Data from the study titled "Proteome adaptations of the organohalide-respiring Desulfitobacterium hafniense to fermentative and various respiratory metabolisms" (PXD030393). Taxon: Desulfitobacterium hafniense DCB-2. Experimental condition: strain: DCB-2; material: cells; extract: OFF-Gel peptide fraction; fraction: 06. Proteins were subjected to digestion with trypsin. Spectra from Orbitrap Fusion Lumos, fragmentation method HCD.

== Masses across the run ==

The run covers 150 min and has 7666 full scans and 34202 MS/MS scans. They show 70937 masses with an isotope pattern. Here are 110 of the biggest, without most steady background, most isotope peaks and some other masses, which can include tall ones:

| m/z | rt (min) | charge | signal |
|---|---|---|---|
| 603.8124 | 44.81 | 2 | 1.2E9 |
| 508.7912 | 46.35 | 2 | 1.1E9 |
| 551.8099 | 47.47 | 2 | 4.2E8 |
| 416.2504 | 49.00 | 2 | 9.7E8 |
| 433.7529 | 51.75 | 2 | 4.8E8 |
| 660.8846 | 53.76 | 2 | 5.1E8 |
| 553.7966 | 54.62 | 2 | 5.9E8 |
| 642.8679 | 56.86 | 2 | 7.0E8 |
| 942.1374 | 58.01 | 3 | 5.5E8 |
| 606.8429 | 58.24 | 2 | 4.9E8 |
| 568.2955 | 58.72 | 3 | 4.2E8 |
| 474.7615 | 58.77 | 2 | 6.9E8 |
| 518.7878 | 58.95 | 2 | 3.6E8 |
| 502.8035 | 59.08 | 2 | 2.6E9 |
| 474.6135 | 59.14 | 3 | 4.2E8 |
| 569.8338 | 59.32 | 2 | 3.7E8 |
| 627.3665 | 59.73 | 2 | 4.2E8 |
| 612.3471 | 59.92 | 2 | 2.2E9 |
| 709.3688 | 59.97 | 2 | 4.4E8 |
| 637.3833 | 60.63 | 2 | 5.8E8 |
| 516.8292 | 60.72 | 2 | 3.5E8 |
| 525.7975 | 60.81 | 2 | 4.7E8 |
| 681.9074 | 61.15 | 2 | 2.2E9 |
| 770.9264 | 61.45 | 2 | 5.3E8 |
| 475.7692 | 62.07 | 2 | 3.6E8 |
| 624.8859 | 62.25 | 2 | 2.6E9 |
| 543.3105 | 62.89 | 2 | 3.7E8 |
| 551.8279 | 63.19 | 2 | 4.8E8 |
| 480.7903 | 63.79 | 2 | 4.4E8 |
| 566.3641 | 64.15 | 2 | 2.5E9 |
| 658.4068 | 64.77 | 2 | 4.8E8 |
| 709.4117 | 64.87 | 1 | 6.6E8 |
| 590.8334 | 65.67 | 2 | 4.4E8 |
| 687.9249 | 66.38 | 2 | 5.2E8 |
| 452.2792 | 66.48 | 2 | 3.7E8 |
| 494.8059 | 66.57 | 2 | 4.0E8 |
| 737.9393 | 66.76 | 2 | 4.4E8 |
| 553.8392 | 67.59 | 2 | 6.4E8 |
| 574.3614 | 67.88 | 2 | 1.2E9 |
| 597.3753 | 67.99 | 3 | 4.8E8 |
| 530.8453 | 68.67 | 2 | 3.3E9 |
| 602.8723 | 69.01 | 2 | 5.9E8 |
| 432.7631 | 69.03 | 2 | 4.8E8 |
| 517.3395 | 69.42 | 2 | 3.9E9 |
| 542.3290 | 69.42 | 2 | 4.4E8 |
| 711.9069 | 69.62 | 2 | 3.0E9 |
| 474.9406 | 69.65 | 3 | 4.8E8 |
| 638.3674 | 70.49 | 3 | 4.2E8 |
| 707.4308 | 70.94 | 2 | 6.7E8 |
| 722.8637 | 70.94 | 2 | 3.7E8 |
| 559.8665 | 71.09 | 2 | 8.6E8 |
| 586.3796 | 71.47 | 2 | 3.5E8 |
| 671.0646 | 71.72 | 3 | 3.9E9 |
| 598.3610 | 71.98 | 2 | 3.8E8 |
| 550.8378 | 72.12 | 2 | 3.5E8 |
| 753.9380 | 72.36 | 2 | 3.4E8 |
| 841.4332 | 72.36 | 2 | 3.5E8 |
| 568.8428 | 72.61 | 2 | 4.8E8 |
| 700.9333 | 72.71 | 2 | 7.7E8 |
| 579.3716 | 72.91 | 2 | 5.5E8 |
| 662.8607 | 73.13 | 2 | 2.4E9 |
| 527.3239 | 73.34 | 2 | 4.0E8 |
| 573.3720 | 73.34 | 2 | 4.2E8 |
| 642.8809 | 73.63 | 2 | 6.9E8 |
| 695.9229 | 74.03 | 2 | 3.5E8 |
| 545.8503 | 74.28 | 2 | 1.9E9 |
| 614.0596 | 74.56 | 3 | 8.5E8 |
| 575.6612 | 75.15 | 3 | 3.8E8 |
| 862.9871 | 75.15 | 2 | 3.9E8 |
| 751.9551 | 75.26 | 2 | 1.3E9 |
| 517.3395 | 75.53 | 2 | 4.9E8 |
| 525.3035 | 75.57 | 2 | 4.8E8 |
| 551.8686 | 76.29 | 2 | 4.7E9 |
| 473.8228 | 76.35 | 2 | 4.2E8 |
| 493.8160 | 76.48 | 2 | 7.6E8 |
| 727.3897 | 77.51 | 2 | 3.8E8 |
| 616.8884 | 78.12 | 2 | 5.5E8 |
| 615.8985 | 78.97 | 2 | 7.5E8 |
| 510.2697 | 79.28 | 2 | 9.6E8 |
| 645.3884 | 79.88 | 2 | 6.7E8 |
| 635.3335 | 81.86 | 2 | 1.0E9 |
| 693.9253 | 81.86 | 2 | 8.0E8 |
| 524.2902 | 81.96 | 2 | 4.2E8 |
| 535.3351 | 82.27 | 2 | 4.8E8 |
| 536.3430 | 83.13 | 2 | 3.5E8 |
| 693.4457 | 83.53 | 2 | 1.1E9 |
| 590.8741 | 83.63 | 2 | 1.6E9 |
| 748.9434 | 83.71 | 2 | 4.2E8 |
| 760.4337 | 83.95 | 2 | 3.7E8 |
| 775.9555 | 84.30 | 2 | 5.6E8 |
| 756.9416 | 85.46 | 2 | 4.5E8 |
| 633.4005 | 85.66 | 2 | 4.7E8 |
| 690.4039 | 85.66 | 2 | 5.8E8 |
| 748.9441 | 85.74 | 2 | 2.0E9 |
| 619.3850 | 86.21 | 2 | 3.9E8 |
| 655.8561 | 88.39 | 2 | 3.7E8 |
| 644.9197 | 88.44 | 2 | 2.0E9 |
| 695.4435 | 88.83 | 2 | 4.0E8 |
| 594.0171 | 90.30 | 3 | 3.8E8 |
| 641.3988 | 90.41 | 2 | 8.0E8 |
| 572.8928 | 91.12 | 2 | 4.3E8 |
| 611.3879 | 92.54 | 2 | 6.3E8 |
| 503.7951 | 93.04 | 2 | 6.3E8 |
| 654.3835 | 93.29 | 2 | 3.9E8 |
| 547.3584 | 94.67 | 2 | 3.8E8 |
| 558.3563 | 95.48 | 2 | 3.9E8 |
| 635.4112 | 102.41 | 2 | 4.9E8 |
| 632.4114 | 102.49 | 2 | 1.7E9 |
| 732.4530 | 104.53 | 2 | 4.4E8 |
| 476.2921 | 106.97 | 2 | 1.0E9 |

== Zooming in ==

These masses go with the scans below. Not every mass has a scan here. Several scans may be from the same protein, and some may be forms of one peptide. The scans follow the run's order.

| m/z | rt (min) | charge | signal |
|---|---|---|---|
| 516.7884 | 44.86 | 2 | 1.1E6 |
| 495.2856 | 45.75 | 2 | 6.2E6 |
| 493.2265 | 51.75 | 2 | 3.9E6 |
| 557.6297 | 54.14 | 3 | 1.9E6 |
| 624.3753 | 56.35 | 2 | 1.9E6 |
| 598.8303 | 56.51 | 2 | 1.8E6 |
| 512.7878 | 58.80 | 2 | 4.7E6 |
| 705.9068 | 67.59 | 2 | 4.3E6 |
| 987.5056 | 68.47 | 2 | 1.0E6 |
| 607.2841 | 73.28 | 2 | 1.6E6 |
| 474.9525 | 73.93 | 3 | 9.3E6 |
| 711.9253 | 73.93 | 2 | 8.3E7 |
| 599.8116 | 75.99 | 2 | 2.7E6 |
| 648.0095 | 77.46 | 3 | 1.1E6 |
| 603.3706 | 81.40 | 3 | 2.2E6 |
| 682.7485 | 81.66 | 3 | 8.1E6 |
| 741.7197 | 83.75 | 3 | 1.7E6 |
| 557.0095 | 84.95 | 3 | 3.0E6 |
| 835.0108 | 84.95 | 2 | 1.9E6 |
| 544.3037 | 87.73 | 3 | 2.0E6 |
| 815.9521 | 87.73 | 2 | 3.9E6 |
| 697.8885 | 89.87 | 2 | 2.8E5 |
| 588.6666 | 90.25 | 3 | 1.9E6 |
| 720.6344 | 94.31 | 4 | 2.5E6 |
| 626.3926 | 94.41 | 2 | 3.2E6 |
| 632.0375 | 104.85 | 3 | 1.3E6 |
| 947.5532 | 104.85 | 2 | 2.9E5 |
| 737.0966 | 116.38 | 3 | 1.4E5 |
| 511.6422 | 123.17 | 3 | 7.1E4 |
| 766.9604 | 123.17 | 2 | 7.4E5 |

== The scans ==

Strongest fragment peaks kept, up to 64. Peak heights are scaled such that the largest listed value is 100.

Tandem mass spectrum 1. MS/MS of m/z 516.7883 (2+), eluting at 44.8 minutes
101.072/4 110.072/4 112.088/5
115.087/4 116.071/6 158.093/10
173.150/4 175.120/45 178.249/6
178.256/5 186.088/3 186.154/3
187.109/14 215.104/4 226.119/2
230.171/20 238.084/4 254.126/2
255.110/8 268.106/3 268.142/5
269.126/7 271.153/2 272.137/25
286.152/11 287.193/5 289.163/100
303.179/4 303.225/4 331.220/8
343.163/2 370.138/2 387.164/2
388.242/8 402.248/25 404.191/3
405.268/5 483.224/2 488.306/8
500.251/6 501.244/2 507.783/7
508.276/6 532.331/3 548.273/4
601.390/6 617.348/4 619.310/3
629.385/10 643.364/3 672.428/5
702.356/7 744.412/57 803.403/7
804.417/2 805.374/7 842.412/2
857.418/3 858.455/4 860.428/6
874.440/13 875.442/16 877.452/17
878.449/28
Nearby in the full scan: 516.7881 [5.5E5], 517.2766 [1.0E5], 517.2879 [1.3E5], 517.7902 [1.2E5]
Putative peptide: [TMT6plex]-TGQLDNR, probability 0.50
From: Zinc finger SWIM domain protein (Dhaf_2005, B8FRC7), if the peptide is right
Marked peaks:
101.072 → imm Q
112.088 → imm R-NH3
158.093 → y1-NH3
175.120 → y1
186.088 → GQ internal
230.171 → whole tag
271.153 → y2-H2O
272.137 → y2-NH3
289.163 → y2
303.225 → a1
331.220 → b1
343.163 → LDN internal
387.164 → y3-NH3
388.242 → b2
404.191 → y3
488.306 → a3
500.251 → y4-NH3
507.783 → precursor-H2O++
508.276 → precursor-NH3++
601.390 → a4
629.385 → b4
702.356 → y6
744.412 → b5
858.455 → b6

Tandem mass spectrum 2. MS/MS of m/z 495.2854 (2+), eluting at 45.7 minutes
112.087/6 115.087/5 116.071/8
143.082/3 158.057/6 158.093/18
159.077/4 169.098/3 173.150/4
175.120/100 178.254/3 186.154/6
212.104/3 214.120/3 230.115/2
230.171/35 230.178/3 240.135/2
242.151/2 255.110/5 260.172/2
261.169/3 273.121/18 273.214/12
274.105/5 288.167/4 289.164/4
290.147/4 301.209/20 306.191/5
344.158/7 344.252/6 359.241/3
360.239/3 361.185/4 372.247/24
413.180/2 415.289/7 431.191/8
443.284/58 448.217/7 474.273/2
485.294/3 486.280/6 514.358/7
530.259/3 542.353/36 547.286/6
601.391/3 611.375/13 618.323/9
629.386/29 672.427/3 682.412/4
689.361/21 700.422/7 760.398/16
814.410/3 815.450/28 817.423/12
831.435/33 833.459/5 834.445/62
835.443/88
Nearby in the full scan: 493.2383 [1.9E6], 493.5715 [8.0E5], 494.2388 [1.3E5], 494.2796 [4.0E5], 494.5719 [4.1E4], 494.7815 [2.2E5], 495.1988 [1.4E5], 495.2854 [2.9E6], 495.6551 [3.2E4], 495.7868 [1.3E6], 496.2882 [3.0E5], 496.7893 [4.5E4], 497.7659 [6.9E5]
Putative peptide: [TMT6plex]-AAAVSADR, probability 0.99
From: 4Fe-4S ferredoxin (Dhaf_0249, B8G0P8)
Marked peaks:
112.087 → imm R-NH3
115.087 → AA-CO internal
143.082 → AA internal
158.093 → y1-NH3
159.077 → SA internal
175.120 → y1
230.171 → whole tag
242.151 → AAV internal
273.121 → y2-NH3
273.214 → a1
274.105 → SAD internal
290.147 → y2
301.209 → b1
344.158 → y3-NH3
344.252 → a2
361.185 → y3
372.247 → b2
415.289 → a3
431.191 → y4-NH3
443.284 → b3
448.217 → y4
486.280 → precursor-H2O++
514.358 → a4
530.259 → y5-NH3
542.353 → b4
547.286 → y5
601.391 → a5
611.375 → b5-H2O
618.323 → y6
629.386 → b5
672.427 → a6
682.412 → b6-H2O
689.361 → y7
700.422 → b6
815.450 → b7

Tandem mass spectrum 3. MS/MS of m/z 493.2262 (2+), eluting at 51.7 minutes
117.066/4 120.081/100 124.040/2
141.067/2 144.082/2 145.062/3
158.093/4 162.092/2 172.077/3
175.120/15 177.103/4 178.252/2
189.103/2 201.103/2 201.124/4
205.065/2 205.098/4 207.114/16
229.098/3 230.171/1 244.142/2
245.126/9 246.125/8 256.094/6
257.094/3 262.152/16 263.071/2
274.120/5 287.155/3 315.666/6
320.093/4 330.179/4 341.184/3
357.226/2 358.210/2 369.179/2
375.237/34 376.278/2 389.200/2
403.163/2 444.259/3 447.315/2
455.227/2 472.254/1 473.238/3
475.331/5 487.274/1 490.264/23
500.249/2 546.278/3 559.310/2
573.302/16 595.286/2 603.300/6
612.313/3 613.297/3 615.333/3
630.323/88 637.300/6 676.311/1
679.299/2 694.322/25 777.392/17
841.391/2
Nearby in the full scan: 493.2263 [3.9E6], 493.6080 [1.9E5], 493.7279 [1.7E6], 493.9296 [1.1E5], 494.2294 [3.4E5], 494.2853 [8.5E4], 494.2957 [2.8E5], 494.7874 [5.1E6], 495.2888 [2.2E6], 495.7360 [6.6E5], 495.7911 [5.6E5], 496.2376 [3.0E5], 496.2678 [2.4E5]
Putative peptide: GSFGM[Oxidation]DISR, probability 0.99
From: Nucleoside diphosphate kinase (ndk, B8FZD1)
Marked peaks:
117.066 → a2
120.081 → imm F
145.062 → b2
158.093 → y1-NH3
175.120 → y1
177.103 → FG-CO internal
201.124 → IS internal
205.065 → GM[Oxidation] internal
205.098 → FG internal
244.142 → y2-H2O
245.126 → y2-NH3
262.152 → y2
263.071 → M[Oxidation]D internal
274.120 → b3-H2O
320.093 → GM[Oxidation]D internal
357.226 → y3-H2O
358.210 → y3-NH3
375.237 → y3
472.254 → y4-H2O
473.238 → y4-NH3
490.264 → y4
573.302 → y5-CH4SO
630.323 → y6-CH4SO
637.300 → y5
676.311 → y6-H2O
694.322 → y6
777.392 → y7-CH4SO
841.391 → y7

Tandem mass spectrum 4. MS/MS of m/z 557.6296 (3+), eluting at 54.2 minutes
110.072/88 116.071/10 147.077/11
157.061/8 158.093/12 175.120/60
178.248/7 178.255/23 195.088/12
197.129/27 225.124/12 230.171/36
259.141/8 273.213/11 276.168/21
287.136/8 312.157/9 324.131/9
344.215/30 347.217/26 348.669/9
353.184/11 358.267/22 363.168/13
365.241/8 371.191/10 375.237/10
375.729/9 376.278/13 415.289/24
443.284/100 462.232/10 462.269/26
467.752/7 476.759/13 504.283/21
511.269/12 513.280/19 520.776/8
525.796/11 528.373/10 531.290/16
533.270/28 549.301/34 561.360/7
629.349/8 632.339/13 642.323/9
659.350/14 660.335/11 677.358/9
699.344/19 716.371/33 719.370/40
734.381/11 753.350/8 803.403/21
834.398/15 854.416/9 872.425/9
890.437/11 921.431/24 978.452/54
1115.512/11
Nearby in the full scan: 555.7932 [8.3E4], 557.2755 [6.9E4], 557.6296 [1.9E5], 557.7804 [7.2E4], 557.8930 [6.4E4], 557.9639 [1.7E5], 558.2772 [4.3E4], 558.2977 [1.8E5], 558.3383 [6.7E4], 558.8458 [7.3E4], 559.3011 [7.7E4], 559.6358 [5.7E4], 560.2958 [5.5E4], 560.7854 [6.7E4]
Putative peptide: [TMT6plex]-NVIHGSDSVASAER, probability 0.99
From: Nucleoside diphosphate kinase (ndk, B8FZD1)
Marked peaks:
110.072 → imm H
158.093 → y1-NH3
175.120 → y1
195.088 → HG internal
230.171 → whole tag
287.136 → y2-NH3
344.215 → b1
347.217 → b4++
375.729 → b5++
415.289 → a2
443.284 → b2
462.232 → y4
467.752 → b7-H2O++
476.759 → b7++
511.269 → b8-H2O++
528.373 → a3
533.270 → y5
632.339 → y6
719.370 → y7
834.398 → y8
921.431 → y9
978.452 → y10
1115.512 → y11

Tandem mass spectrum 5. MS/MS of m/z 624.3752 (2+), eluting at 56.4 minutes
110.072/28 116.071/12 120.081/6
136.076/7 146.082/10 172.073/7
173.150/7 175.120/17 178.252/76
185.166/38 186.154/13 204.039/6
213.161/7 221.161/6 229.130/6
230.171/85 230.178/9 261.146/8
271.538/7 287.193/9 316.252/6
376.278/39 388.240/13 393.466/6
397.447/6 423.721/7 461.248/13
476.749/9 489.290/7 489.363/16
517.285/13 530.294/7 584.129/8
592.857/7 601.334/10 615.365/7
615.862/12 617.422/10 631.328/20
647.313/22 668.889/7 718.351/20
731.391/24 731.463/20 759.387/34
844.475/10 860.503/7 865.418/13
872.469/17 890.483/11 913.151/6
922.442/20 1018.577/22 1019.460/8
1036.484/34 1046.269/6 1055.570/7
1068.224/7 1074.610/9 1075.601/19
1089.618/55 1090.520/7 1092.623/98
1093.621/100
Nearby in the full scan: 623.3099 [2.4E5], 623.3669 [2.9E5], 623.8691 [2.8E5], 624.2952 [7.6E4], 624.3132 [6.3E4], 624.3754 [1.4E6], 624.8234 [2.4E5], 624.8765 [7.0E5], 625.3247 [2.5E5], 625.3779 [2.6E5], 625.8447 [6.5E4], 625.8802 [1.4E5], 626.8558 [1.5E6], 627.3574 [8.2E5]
Putative peptide: [TMT6plex]-GTENQLK[TMT6plex], probability 0.99
From: 4Fe-4S ferredoxin (Dhaf_0249, B8G0P8)
Marked peaks:
230.171 → whole tag
287.193 → b1
376.278 → y1
388.240 → b2
489.290 → a3
489.363 → y2
517.285 → b3
615.365 → precursor-H2O++
615.862 → precursor-NH3++
617.422 → y3
631.328 → b4
731.391 → a5
731.463 → y4
759.387 → b5
844.475 → a6
860.503 → y5
872.469 → b6

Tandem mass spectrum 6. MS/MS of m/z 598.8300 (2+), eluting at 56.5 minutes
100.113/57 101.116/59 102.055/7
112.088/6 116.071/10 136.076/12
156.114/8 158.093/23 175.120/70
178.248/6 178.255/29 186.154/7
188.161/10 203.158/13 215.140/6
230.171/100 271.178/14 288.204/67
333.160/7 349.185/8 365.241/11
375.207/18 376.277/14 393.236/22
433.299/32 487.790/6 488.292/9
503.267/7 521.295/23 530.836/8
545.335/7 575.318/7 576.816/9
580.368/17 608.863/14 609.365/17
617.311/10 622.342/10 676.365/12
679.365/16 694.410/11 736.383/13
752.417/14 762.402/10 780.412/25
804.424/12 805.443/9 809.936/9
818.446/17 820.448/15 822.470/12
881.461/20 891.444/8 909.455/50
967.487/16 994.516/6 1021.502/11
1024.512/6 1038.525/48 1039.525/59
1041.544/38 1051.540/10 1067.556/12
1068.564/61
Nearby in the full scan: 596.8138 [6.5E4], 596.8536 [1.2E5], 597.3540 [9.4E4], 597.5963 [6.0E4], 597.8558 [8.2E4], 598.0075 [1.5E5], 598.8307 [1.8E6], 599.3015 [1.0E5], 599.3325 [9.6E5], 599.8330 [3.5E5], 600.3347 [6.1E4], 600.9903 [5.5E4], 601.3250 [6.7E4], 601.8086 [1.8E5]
Putative peptide: [TMT6plex]-YQTGTEIR, probability 0.99
From: Acetylornithine aminotransferase (argD, B8FWV0)
Marked peaks:
102.055 → imm E
112.088 → imm R-NH3
136.076 → imm Y
158.093 → y1-NH3
175.120 → y1
230.171 → whole tag
271.178 → y2-NH3
288.204 → y2
365.241 → a1
393.236 → b1
521.295 → b2
575.318 → y5
622.342 → b3
676.365 → y6
679.365 → b4
752.417 → a5
762.402 → b5-H2O
780.412 → b5
804.424 → y7
881.461 → a6
891.444 → b6-H2O
909.455 → b6

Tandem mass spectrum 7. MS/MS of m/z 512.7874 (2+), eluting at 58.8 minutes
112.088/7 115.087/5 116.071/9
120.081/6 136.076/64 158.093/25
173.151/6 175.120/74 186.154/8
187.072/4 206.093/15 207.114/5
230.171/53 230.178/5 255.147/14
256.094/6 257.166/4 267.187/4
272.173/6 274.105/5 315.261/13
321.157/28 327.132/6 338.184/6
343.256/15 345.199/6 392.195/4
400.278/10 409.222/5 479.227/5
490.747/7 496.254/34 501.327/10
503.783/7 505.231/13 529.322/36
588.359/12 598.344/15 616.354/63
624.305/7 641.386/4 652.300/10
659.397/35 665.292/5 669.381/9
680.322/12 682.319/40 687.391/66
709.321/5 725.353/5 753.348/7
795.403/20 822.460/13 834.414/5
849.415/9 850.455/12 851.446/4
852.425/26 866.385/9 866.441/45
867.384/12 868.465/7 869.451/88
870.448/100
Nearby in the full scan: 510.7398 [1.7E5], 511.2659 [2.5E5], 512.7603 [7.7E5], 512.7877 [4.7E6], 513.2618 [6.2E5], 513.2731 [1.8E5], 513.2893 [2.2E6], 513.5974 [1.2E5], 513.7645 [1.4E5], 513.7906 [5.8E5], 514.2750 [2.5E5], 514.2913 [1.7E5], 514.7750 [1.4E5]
Putative peptide: [TMT6plex]-LGESAYR, probability 0.99
From: 4Fe-4S ferredoxin (Dhaf_0249, B8G0P8)
Marked peaks:
112.088 → imm R-NH3
136.076 → imm Y
158.093 → y1-NH3
175.120 → y1
187.072 → GE internal
230.171 → whole tag
256.094 → GES-H2O internal
274.105 → GES internal
315.261 → a1
321.157 → y2-NH3
338.184 → y2
343.256 → b1
392.195 → y3-NH3
400.278 → b2
409.222 → y3
479.227 → y4-NH3
496.254 → y4
501.327 → a3
503.783 → precursor-H2O++
529.322 → b3
588.359 → a4
598.344 → b4-H2O
616.354 → b4
659.397 → a5
665.292 → y6-NH3
669.381 → b5-H2O
682.319 → y6
687.391 → b5
822.460 → a6
850.455 → b6

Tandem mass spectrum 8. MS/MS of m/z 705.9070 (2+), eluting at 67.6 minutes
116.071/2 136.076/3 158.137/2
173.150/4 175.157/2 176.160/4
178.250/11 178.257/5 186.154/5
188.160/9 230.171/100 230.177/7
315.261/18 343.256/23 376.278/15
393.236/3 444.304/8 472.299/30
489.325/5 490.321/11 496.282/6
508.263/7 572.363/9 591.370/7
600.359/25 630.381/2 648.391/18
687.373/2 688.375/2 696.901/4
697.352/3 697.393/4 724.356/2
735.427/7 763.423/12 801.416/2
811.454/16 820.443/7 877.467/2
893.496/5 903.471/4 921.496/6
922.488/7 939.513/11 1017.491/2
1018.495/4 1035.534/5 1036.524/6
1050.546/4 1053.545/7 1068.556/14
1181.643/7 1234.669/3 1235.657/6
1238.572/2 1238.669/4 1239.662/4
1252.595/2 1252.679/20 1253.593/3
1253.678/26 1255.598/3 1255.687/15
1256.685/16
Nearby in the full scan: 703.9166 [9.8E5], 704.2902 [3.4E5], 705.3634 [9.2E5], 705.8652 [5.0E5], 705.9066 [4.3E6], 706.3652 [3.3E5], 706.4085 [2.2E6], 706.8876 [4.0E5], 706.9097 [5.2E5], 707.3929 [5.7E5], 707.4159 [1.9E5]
Putative peptide: [TMT6plex]-LEQYGTNK[TMT6plex], probability 0.99
From: P-type Ca(2+) transporter (Dhaf_2380, B8FTH5)
Marked peaks:
136.076 → imm Y
230.171 → whole tag
315.261 → a1
343.256 → b1
376.278 → y1
444.304 → a2
472.299 → b2
490.321 → y2
572.363 → a3
591.370 → y3
600.359 → b3
630.381 → y4-H2O
648.391 → y4
696.901 → precursor-H2O++
697.393 → precursor-NH3++
735.427 → a4
763.423 → b4
811.454 → y5
820.443 → b5
893.496 → a6
921.496 → b6
922.488 → y6-NH3
939.513 → y6
1035.534 → b7
1050.546 → y7-H2O
1068.556 → y7

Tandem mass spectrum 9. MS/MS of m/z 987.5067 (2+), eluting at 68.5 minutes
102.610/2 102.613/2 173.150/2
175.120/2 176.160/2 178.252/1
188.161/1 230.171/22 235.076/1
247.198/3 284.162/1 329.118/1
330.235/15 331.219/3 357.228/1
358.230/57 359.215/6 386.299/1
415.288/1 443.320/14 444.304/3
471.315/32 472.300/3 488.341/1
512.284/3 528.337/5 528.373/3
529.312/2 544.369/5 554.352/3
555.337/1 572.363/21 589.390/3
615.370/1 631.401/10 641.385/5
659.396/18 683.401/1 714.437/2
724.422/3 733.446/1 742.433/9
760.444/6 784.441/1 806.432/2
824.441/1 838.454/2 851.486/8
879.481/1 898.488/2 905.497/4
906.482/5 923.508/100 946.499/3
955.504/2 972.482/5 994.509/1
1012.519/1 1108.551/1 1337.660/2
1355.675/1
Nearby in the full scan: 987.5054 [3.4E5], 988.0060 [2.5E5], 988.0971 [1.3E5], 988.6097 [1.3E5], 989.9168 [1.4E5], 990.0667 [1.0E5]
Putative peptide: [TMT6plex]-ELM[Oxidation]GATNP[Oxidation]ANANPGSIR, probability 0.35
From: Nucleoside diphosphate kinase (ndk, B8FZD1), if the peptide is right
Marked peaks:
175.120 → y1
230.171 → whole tag
331.219 → a1
357.228 → y3-H2O
359.215 → b1
444.304 → a2
472.300 → b2
512.284 → y5-NH3
529.312 → y5
555.337 → b3-CH4SO
683.401 → b5-CH4SO
784.441 → b6-CH4SO
898.488 → b7-CH4SO
955.504 → precursor-CH4SO++
994.509 → y10-H2O
1012.519 → y10
1108.551 → y11-H2O
1337.660 → y14-H2O
1355.675 → y14

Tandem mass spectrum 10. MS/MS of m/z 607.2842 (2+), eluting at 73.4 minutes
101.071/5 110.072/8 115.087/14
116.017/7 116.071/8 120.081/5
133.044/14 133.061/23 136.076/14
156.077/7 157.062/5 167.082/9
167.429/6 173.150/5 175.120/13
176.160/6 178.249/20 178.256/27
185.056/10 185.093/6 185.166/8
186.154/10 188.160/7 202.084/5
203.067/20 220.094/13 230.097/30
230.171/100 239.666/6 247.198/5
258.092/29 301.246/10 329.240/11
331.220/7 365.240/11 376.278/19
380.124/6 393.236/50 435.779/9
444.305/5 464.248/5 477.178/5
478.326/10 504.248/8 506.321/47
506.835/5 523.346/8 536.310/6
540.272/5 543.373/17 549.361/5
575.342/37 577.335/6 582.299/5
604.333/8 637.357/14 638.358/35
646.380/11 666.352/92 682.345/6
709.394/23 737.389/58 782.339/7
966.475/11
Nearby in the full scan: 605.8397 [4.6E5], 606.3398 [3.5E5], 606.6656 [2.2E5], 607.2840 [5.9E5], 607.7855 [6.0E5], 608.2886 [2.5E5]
Putative peptide: [TMT6plex]-YIC[Carbamidomethyl]APC[Carbamidomethyl]SN, probability 0.99
From: 4Fe-4S ferredoxin (Dhaf_0249, B8G0P8)
Marked peaks:
133.044 → imm C(cam)
133.061 → y1
136.076 → imm Y
202.084 → y2-H2O
203.067 → y2-NH3
220.094 → y2
230.171 → whole tag
365.240 → a1
380.124 → y3
393.236 → b1
477.178 → y4
478.326 → a2
506.321 → b2
638.358 → a3
666.352 → b3
709.394 → a4
737.389 → b4

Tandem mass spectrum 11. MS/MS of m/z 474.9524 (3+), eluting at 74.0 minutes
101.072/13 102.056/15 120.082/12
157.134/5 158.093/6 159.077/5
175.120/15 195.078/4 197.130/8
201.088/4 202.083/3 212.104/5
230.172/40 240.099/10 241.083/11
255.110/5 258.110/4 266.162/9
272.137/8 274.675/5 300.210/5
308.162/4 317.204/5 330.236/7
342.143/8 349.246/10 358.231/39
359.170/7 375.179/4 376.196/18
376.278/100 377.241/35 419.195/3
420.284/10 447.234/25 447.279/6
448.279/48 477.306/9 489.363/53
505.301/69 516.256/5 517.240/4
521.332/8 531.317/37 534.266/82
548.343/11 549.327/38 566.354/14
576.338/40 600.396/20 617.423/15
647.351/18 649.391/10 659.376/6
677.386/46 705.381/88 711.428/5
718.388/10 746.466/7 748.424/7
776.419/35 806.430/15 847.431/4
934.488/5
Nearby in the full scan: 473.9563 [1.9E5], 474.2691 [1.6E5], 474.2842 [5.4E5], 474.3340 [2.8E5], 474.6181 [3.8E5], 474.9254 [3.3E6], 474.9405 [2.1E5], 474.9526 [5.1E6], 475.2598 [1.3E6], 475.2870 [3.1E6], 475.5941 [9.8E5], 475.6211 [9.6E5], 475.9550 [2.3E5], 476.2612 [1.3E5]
Putative peptide: [TMT6plex]-FATQEQIK[TMT6plex], probability 0.99
From: UspA domain protein (Dhaf_0870, B8FX47)
Marked peaks:
101.072 → imm Q
102.056 → imm E
120.082 → imm F
230.172 → whole tag
349.246 → a1
376.278 → y1
377.241 → b1
420.284 → a2
448.279 → b2
489.363 → y2
521.332 → a3
531.317 → b3-H2O
549.327 → b3
600.396 → y3-NH3
617.423 → y3
649.391 → a4
659.376 → b4-H2O
677.386 → b4
746.466 → y4
806.430 → b5
934.488 → b6
Probably mixed in: [TMT6plex]-QFAEALSASNR [z=3] - y1 175.120, y3 376.196, y4 447.234, b2 505.301, y5 534.266, b3 576.338, y6 647.351, b4 705.381, y7 718.388, b5 776.419, y8 847.431

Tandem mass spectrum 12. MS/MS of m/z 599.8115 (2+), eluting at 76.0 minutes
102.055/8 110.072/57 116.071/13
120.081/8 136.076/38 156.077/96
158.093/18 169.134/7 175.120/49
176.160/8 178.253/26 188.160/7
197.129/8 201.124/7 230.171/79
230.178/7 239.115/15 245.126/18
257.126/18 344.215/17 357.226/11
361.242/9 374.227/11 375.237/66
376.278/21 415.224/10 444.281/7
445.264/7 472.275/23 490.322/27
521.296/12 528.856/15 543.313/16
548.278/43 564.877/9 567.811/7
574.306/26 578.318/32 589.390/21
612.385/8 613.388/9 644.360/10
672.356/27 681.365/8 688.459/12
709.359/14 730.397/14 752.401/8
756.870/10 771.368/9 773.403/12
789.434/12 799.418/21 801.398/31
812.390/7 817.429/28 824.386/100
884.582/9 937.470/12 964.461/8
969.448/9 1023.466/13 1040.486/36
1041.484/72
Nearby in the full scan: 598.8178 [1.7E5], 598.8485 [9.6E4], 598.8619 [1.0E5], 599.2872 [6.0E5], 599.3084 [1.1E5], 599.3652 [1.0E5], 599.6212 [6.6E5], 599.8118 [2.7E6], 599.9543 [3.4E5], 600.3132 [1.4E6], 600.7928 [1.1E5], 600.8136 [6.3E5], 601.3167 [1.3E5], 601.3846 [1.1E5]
Putative peptide: [TMT6plex]-GSFGMDISR, probability 0.99
From: Nucleoside diphosphate kinase (ndk, B8FZD1)
Marked peaks:
120.081 → imm F
158.093 → y1-NH3
175.120 → y1
230.171 → whole tag
245.126 → y2-NH3
357.226 → y3-H2O
374.227 → b2
375.237 → y3
521.296 → b3
578.318 → b4
681.365 → a5
709.359 → b5
824.386 → b6
937.470 → b7

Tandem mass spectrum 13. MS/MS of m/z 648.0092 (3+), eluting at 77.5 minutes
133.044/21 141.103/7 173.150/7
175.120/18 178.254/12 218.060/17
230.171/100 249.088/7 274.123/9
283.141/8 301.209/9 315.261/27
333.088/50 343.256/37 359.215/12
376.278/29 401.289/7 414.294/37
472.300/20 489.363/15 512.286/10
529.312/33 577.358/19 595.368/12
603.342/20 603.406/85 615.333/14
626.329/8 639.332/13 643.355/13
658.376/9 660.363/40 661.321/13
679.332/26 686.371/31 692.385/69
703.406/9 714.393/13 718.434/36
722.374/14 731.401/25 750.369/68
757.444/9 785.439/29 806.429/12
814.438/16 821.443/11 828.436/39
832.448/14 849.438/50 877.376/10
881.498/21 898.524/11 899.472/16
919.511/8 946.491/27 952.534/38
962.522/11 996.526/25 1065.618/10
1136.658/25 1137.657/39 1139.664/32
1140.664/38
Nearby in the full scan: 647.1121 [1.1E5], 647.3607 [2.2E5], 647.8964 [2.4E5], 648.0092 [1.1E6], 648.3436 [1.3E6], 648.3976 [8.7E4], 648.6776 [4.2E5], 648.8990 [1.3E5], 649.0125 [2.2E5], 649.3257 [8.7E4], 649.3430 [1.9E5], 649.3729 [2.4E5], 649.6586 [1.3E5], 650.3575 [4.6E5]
Putative peptide: [TMT6plex]-ELMGATNPANANPGSIR, probability 0.99
From: Nucleoside diphosphate kinase (ndk, B8FZD1)
Marked peaks:
175.120 → y1
230.171 → whole tag
283.141 → NPA internal
359.215 → b1
472.300 → b2
512.286 → y5-NH3
529.312 → y5
603.342 → b3
626.329 → y6-NH3
643.355 → y6
660.363 → b4
703.406 → a5
714.393 → y7
731.401 → b5
814.438 → b6-H2O
828.436 → y8
832.448 → b6
899.472 → y9
946.491 → b7
996.526 → y10

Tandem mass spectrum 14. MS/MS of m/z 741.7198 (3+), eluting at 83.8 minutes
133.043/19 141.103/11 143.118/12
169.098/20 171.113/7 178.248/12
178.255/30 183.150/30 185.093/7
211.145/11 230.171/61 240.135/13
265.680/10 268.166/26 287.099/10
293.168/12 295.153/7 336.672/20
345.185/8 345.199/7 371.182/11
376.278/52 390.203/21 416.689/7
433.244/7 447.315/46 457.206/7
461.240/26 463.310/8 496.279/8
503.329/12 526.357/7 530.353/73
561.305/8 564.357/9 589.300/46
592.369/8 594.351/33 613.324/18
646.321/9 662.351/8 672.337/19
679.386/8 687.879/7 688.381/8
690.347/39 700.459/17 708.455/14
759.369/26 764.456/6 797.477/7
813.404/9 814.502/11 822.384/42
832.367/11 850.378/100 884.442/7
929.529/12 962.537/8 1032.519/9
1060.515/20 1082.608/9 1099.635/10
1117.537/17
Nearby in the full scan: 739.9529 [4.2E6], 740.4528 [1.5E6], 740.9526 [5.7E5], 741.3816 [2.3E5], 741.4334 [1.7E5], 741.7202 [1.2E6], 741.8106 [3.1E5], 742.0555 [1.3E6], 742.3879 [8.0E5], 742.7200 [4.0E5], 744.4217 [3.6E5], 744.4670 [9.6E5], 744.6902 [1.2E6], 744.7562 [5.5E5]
Putative peptide: [TMT6plex]-C[Carbamidomethyl]AQTC[Carbamidomethyl]PLGLDNGIM[Oxidation]AK[TMT6plex], probability 0.99
From: 4Fe-4S ferredoxin (Dhaf_0249, B8G0P8)
Marked peaks:
133.043 → imm C(cam)
230.171 → whole tag
268.166 → PLG internal
287.099 → DNG internal
376.278 → y1
390.203 → b1
433.244 → a2
447.315 → y2
461.240 → b2
496.279 → PLGLD internal
530.353 → y3-CH4SO
561.305 → a3
589.300 → b3
594.351 → y3
662.351 → a4
672.337 → b4-H2O
690.347 → b4
700.459 → y5-CH4SO
764.456 → y5
814.502 → y6-CH4SO
822.384 → a5
832.367 → b5-H2O
850.378 → b5
929.529 → y7-CH4SO
1032.519 → a7
1060.515 → b7
1099.635 → y9-CH4SO
1117.537 → b8

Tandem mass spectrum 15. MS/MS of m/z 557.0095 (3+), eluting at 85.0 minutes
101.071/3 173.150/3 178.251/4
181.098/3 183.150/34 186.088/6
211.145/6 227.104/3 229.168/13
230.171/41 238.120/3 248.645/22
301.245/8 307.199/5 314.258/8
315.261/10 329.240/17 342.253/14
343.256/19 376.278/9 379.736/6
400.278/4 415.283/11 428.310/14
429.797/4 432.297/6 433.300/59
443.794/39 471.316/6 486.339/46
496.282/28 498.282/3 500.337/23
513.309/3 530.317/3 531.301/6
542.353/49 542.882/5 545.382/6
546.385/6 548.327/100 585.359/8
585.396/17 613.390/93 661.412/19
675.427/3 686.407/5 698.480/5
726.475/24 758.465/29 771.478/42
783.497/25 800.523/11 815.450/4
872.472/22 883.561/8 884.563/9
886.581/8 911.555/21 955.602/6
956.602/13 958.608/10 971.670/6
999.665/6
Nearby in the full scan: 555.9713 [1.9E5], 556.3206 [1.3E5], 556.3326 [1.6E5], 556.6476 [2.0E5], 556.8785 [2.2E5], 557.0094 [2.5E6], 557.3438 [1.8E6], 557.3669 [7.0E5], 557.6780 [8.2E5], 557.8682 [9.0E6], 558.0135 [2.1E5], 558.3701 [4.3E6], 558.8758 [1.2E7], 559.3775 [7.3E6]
Putative peptide: [TMT6plex]-VVNALGQPIDGK[TMT6plex], probability 0.99
From: ATP synthase subunit alpha (atpA, B8FZ36)
Marked peaks:
101.071 → imm Q
183.150 → PI-CO internal
186.088 → NA internal
211.145 → PI internal
230.171 → whole tag
301.245 → a1
329.240 → b1
376.278 → y1
379.736 → y5++
428.310 → b2
433.300 → y2
530.317 → y3-H2O
531.301 → y3-NH3
542.353 → b3
548.327 → y3
585.396 → a4
613.390 → b4
661.412 → y4
698.480 → a5
726.475 → b5
758.465 → y5
783.497 → b6
883.561 → a7
884.563 → a7 isotope
911.555 → b7

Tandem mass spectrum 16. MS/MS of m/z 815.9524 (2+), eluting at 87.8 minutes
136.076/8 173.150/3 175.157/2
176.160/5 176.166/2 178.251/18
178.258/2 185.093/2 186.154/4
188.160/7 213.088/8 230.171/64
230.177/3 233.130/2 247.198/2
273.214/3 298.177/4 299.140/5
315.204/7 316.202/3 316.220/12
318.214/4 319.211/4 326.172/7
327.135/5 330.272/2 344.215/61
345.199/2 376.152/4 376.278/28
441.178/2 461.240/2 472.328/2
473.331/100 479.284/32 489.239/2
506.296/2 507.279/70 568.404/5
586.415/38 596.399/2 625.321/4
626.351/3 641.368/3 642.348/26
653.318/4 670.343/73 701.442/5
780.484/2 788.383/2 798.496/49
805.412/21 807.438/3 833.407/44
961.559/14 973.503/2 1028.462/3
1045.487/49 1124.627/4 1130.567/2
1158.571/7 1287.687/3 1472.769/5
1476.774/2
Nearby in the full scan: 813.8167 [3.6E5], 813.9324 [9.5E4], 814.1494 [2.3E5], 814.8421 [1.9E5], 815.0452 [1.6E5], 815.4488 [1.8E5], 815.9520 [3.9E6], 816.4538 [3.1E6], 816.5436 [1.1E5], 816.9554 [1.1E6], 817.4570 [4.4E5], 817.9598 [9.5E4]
Putative peptide: [TMT6plex]-NYYYPDLPK[TMT6plex], probability 0.99
From: Aspartyl/glutamyl-tRNA(Asn/Gln) amidotransferase subunit B (gatB, B8FXM2)
Marked peaks:
136.076 → imm Y
185.093 → PD-CO internal
213.088 → PD internal
230.171 → whole tag
299.140 → YY-CO internal
316.220 → a1
326.172 → PDL internal
327.135 → YY internal
344.215 → b1
376.152 → YPD internal
376.278 → y1
473.331 → y2
479.284 → a2
489.239 → YPDL internal
507.279 → b2
568.404 → y3-H2O
586.415 → y3
642.348 → a3
653.318 → b3-NH3
670.343 → b3
701.442 → y4
780.484 → y5-H2O
798.496 → y5
805.412 → a4
807.438 → precursor-NH3++
833.407 → b4
961.559 → y6
1028.462 → b6-NH3
1045.487 → b6
1124.627 → y7
1158.571 → b7
1287.687 → y8

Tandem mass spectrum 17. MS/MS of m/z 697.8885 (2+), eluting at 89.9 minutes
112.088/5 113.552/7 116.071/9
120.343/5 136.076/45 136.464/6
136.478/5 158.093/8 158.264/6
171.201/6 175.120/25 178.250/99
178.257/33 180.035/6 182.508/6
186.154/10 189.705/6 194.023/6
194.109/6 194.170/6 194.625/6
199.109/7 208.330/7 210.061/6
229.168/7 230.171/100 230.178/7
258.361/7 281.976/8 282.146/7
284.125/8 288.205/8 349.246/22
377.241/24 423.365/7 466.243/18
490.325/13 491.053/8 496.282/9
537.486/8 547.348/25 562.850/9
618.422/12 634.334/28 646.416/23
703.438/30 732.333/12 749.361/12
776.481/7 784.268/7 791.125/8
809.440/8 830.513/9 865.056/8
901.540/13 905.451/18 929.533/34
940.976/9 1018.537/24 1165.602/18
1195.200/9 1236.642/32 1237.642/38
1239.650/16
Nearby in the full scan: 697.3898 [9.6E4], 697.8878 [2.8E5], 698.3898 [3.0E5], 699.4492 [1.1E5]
Putative peptide: [TMT6plex]-FLGVGPEYAGR, probability 0.99
From: Bifunctional NAD(P)H-hydrate repair enzyme (nnrD, B8G279)
Marked peaks:
112.088 → imm R-NH3
136.076 → imm Y
158.093 → y1-NH3
175.120 → y1
230.171 → whole tag
284.125 → GPE internal
349.246 → a1
377.241 → b1
466.243 → y4
490.325 → b2
547.348 → b3
618.422 → a4
646.416 → b4
703.438 → b5
732.333 → y7-NH3
749.361 → y7
901.540 → a7
905.451 → y9
929.533 → b7
1018.537 → y10

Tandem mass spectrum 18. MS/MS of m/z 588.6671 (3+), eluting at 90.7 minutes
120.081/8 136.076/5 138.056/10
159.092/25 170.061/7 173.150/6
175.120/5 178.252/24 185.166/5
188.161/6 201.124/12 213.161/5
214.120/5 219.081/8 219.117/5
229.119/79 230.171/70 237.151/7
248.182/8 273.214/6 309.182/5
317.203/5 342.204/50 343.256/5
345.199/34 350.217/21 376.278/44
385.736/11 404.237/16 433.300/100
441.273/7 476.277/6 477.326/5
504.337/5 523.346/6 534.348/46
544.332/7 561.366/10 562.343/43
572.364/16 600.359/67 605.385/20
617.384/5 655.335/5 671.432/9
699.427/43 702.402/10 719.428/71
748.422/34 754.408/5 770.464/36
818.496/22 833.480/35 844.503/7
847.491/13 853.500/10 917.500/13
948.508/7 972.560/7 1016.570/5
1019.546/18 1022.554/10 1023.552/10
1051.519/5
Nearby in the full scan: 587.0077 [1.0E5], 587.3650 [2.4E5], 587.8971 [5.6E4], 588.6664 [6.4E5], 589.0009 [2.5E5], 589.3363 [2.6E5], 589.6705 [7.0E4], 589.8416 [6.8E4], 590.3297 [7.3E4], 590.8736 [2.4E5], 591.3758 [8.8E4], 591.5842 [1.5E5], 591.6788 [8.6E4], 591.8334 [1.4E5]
Putative peptide: [TMT6plex]-SSPVVAM[Oxidation]VWEGK[TMT6plex], probability 0.99
From: Nucleoside diphosphate kinase (ndk, B8FZD1)
Marked peaks:
159.092 → imm W
230.171 → whole tag
317.203 → b1
376.278 → y1
404.237 → b2
433.300 → y2
544.332 → y3-H2O
562.343 → y3
572.364 → a4
600.359 → b4
671.432 → a5
699.427 → b5
748.422 → y4
770.464 → b6
847.491 → y5
853.500 → b7-CH4SO
917.500 → b7
1016.570 → b8

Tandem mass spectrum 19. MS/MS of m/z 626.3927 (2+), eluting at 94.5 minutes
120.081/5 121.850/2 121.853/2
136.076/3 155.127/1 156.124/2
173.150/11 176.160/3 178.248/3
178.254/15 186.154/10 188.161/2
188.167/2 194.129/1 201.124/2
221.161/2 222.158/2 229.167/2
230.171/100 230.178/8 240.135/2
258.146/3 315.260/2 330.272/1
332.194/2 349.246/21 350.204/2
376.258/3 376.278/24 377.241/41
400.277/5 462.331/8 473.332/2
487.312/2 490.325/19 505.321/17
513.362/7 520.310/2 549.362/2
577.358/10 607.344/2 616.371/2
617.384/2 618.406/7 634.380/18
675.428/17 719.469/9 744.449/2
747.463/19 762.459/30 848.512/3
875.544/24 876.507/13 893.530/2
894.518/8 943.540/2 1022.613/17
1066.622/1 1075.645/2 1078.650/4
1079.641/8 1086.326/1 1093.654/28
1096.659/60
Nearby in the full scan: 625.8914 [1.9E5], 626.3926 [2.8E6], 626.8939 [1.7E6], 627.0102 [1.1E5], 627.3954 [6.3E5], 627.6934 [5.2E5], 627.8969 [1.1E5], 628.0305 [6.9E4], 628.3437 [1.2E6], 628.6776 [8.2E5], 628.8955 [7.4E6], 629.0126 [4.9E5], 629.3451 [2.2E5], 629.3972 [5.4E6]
Putative peptide: [TMT6plex]-FLSGLEK[TMT6plex], probability 0.99
From: 4Fe-4S ferredoxin (Dhaf_0249, B8G0P8)
Marked peaks:
120.081 → imm F
201.124 → LS internal
230.171 → whole tag
240.135 → LSG-H2O internal
258.146 → LSG internal
349.246 → a1
376.278 → y1
377.241 → b1
462.331 → a2
487.312 → y2-H2O
490.325 → b2
505.321 → y2
549.362 → a3
577.358 → b3
616.371 → b4-H2O
617.384 → precursor-H2O++
618.406 → y3
634.380 → b4
675.428 → y4
719.469 → a5
744.449 → y5-H2O
747.463 → b5
762.459 → y5
848.512 → a6
875.544 → y6
876.507 → b6

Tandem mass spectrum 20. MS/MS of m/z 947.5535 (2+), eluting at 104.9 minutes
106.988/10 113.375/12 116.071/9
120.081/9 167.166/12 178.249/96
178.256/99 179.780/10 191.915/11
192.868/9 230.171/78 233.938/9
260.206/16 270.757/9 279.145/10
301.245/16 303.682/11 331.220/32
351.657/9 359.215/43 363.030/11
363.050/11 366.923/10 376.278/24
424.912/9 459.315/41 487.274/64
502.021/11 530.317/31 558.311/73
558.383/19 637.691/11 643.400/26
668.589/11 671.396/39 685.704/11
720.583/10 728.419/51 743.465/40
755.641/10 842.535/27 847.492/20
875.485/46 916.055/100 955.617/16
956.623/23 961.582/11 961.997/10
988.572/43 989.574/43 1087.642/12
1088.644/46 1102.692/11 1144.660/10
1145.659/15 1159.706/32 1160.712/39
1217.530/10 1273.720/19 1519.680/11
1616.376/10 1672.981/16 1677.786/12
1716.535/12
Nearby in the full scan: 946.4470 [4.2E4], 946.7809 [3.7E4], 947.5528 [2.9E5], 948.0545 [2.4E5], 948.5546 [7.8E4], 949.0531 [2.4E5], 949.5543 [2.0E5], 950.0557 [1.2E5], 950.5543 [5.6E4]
Putative peptide: [TMT6plex]-EQAIGFLVGQVM[Oxidation]K[TMT6plex], probability 0.99
From: Aspartyl/glutamyl-tRNA(Asn/Gln) amidotransferase subunit B (gatB, B8FXM2)
Marked peaks:
120.081 → imm F
230.171 → whole tag
331.220 → a1
359.215 → b1
376.278 → y1
459.315 → y2-CH4SO
487.274 → b2
530.317 → a3
558.311 → b3
558.383 → y3-CH4SO
643.400 → a4
671.396 → b4
728.419 → b5
743.465 → y5-CH4SO
842.535 → y6-CH4SO
847.492 → a6
875.485 → b6
955.617 → y7-CH4SO
988.572 → b7
989.574 → b7 isotope
1087.642 → b8
1102.692 → y8-CH4SO
1144.660 → b9
1159.706 → y9-CH4SO
1160.712 → y9-CH4SO isotope

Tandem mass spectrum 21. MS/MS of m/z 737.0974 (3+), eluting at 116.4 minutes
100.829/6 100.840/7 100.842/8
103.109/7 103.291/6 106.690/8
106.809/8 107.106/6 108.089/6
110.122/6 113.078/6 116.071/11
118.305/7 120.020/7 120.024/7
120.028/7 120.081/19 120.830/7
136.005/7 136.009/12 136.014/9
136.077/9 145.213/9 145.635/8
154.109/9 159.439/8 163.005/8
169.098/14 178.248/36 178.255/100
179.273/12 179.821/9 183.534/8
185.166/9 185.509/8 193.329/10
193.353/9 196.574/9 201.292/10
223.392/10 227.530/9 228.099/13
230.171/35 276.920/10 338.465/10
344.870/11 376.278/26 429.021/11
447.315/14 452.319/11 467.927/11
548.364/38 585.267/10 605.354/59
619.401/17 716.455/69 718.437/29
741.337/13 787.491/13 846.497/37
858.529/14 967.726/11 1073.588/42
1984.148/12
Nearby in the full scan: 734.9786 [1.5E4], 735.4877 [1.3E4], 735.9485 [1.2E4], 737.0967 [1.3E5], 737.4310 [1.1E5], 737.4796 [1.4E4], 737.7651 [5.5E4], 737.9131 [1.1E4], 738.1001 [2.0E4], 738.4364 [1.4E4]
Putative peptide: [TMT6plex]-FIDLQTGSIFAAPATAK[TMT6plex], probability 0.99
From: Rhomboid family protein (Dhaf_2772, B8FX77)
Marked peaks:
120.081 → imm F
230.171 → whole tag
376.278 → y1
447.315 → y2
548.364 → y3
605.354 → b3
619.401 → y4
716.455 → y5
718.437 → b4
787.491 → y6
846.497 → b5
858.529 → y7
1073.588 → b8-H2O

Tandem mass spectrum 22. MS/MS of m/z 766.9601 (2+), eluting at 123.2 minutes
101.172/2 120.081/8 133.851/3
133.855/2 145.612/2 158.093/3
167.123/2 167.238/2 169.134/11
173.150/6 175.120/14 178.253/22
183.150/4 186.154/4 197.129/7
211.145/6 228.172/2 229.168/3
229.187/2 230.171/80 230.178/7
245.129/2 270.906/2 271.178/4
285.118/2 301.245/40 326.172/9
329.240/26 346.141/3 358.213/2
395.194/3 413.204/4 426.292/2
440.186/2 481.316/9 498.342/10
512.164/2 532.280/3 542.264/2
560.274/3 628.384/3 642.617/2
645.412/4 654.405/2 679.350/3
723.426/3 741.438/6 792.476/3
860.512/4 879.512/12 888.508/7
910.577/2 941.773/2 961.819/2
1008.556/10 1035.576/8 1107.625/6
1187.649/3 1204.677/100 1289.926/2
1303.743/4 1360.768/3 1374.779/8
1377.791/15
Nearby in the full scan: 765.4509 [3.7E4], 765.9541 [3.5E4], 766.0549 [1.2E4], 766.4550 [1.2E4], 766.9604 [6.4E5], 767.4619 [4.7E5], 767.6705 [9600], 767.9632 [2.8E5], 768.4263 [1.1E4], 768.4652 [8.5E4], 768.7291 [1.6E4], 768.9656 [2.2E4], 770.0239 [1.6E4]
Putative peptide: [TMT6plex]-VPVESFFPLLR, probability 0.99
From: 4Fe-4S ferredoxin (Dhaf_0249, B8G0P8)
Marked peaks:
120.081 → imm F
158.093 → y1-NH3
169.134 → PV-CO internal
175.120 → y1
183.150 → PL-CO internal
197.129 → PV internal
211.145 → PL internal
230.171 → whole tag
245.129 → FP internal
271.178 → y2-NH3
301.245 → a1
326.172 → PVE internal
329.240 → b1
358.213 → FPL internal
413.204 → PVES internal
426.292 → b2
481.316 → y4-NH3
498.342 → y4
560.274 → PVESF internal
628.384 → y5-NH3
645.412 → y5
654.405 → b4
723.426 → b5-H2O
741.438 → b5
792.476 → y6
860.512 → a6
879.512 → y7
888.508 → b6
1008.556 → y8
1035.576 → b7
1107.625 → y9
1187.649 → y10-NH3
1204.677 → y10

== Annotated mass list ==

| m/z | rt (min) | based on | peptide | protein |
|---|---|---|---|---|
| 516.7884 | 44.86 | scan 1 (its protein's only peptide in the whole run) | [TMT6plex]-TGQLDNR (uncertain) | Zinc finger SWIM domain protein (B8FRC7), if the peptide is right (rests on one peptide) |
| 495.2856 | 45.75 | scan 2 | [TMT6plex]-AAAVSADR | 4Fe-4S ferredoxin (B8G0P8) |
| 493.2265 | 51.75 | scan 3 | GSFGM[Oxidation]DISR | ndk |
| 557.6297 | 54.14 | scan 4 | [TMT6plex]-NVIHGSDSVASAER | ndk |
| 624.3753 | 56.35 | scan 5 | [TMT6plex]-GTENQLK[TMT6plex] | 4Fe-4S ferredoxin (B8G0P8) |
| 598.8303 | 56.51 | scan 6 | [TMT6plex]-YQTGTEIR | argD |
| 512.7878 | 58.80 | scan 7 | [TMT6plex]-LGESAYR | 4Fe-4S ferredoxin (B8G0P8) |
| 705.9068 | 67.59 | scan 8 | [TMT6plex]-LEQYGTNK[TMT6plex] | P-type Ca(2+) transporter (B8FTH5) |
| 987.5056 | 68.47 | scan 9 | [TMT6plex]-ELM[Oxidation]GATNP[Oxidation]ANANPGSIR (only a guess) | ndk, if the peptide is right |
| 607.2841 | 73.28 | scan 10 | [TMT6plex]-YIC[Carbamidomethyl]APC[Carbamidomethyl]SN | 4Fe-4S ferredoxin (B8G0P8) |
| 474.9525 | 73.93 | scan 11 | [TMT6plex]-FATQEQIK[TMT6plex] | UspA domain protein (B8FX47) |
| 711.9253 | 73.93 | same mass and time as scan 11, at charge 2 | [TMT6plex]-FATQEQIK[TMT6plex] | UspA domain protein (B8FX47) |
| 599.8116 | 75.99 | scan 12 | [TMT6plex]-GSFGMDISR | ndk |
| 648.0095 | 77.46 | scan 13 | [TMT6plex]-ELMGATNPANANPGSIR | ndk |
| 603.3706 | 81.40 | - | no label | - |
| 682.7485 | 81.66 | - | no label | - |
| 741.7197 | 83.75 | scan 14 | [TMT6plex]-C[Carbamidomethyl]AQTC[Carbamidomethyl]PLGLDNGIM[Oxidation]AK[TMT6plex] | 4Fe-4S ferredoxin (B8G0P8) |
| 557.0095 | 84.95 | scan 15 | [TMT6plex]-VVNALGQPIDGK[TMT6plex] | atpA |
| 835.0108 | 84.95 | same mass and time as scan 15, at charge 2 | [TMT6plex]-VVNALGQPIDGK[TMT6plex] | atpA |
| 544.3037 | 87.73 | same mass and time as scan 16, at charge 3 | [TMT6plex]-NYYYPDLPK[TMT6plex] | gatB |
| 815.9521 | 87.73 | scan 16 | [TMT6plex]-NYYYPDLPK[TMT6plex] | gatB |
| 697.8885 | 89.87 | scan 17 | [TMT6plex]-FLGVGPEYAGR | nnrD |
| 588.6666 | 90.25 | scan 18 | [TMT6plex]-SSPVVAM[Oxidation]VWEGK[TMT6plex] | ndk |
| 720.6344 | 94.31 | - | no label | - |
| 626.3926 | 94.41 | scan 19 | [TMT6plex]-FLSGLEK[TMT6plex] | 4Fe-4S ferredoxin (B8G0P8) |
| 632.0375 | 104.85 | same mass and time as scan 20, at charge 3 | [TMT6plex]-EQAIGFLVGQVM[Oxidation]K[TMT6plex] | gatB |
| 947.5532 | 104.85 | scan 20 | [TMT6plex]-EQAIGFLVGQVM[Oxidation]K[TMT6plex] | gatB |
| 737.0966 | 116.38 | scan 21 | [TMT6plex]-FIDLQTGSIFAAPATAK[TMT6plex] | Rhomboid family protein (B8FX77) |
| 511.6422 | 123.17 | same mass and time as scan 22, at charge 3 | [TMT6plex]-VPVESFFPLLR | 4Fe-4S ferredoxin (B8G0P8) |
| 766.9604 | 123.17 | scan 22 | [TMT6plex]-VPVESFFPLLR | 4Fe-4S ferredoxin (B8G0P8) |

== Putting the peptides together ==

- Scans 2, 5, 7, 10, 14, 19 and 22: 7 peptides of 4Fe-4S ferredoxin (Dhaf_0249, B8G0P8). These scans cover residues 81-87, 171-177, 184-199, 220-226, 351-358, 366-376 and 483-490 of its 537 residues.
- Scans 3, 4, 12, 13 and 18: 4 peptides of Nucleoside diphosphate kinase (ndk, B8FZD1). These scans cover residues 67-78 and 86-125 of its 149 residues. Scan 9 may belong here too.
- Scans 16 and 20: 2 peptides of Aspartyl/glutamyl-tRNA(Asn/Gln) amidotransferase subunit B (gatB, B8FXM2). These scans cover residues 81-89 and 447-459 of its 481 residues.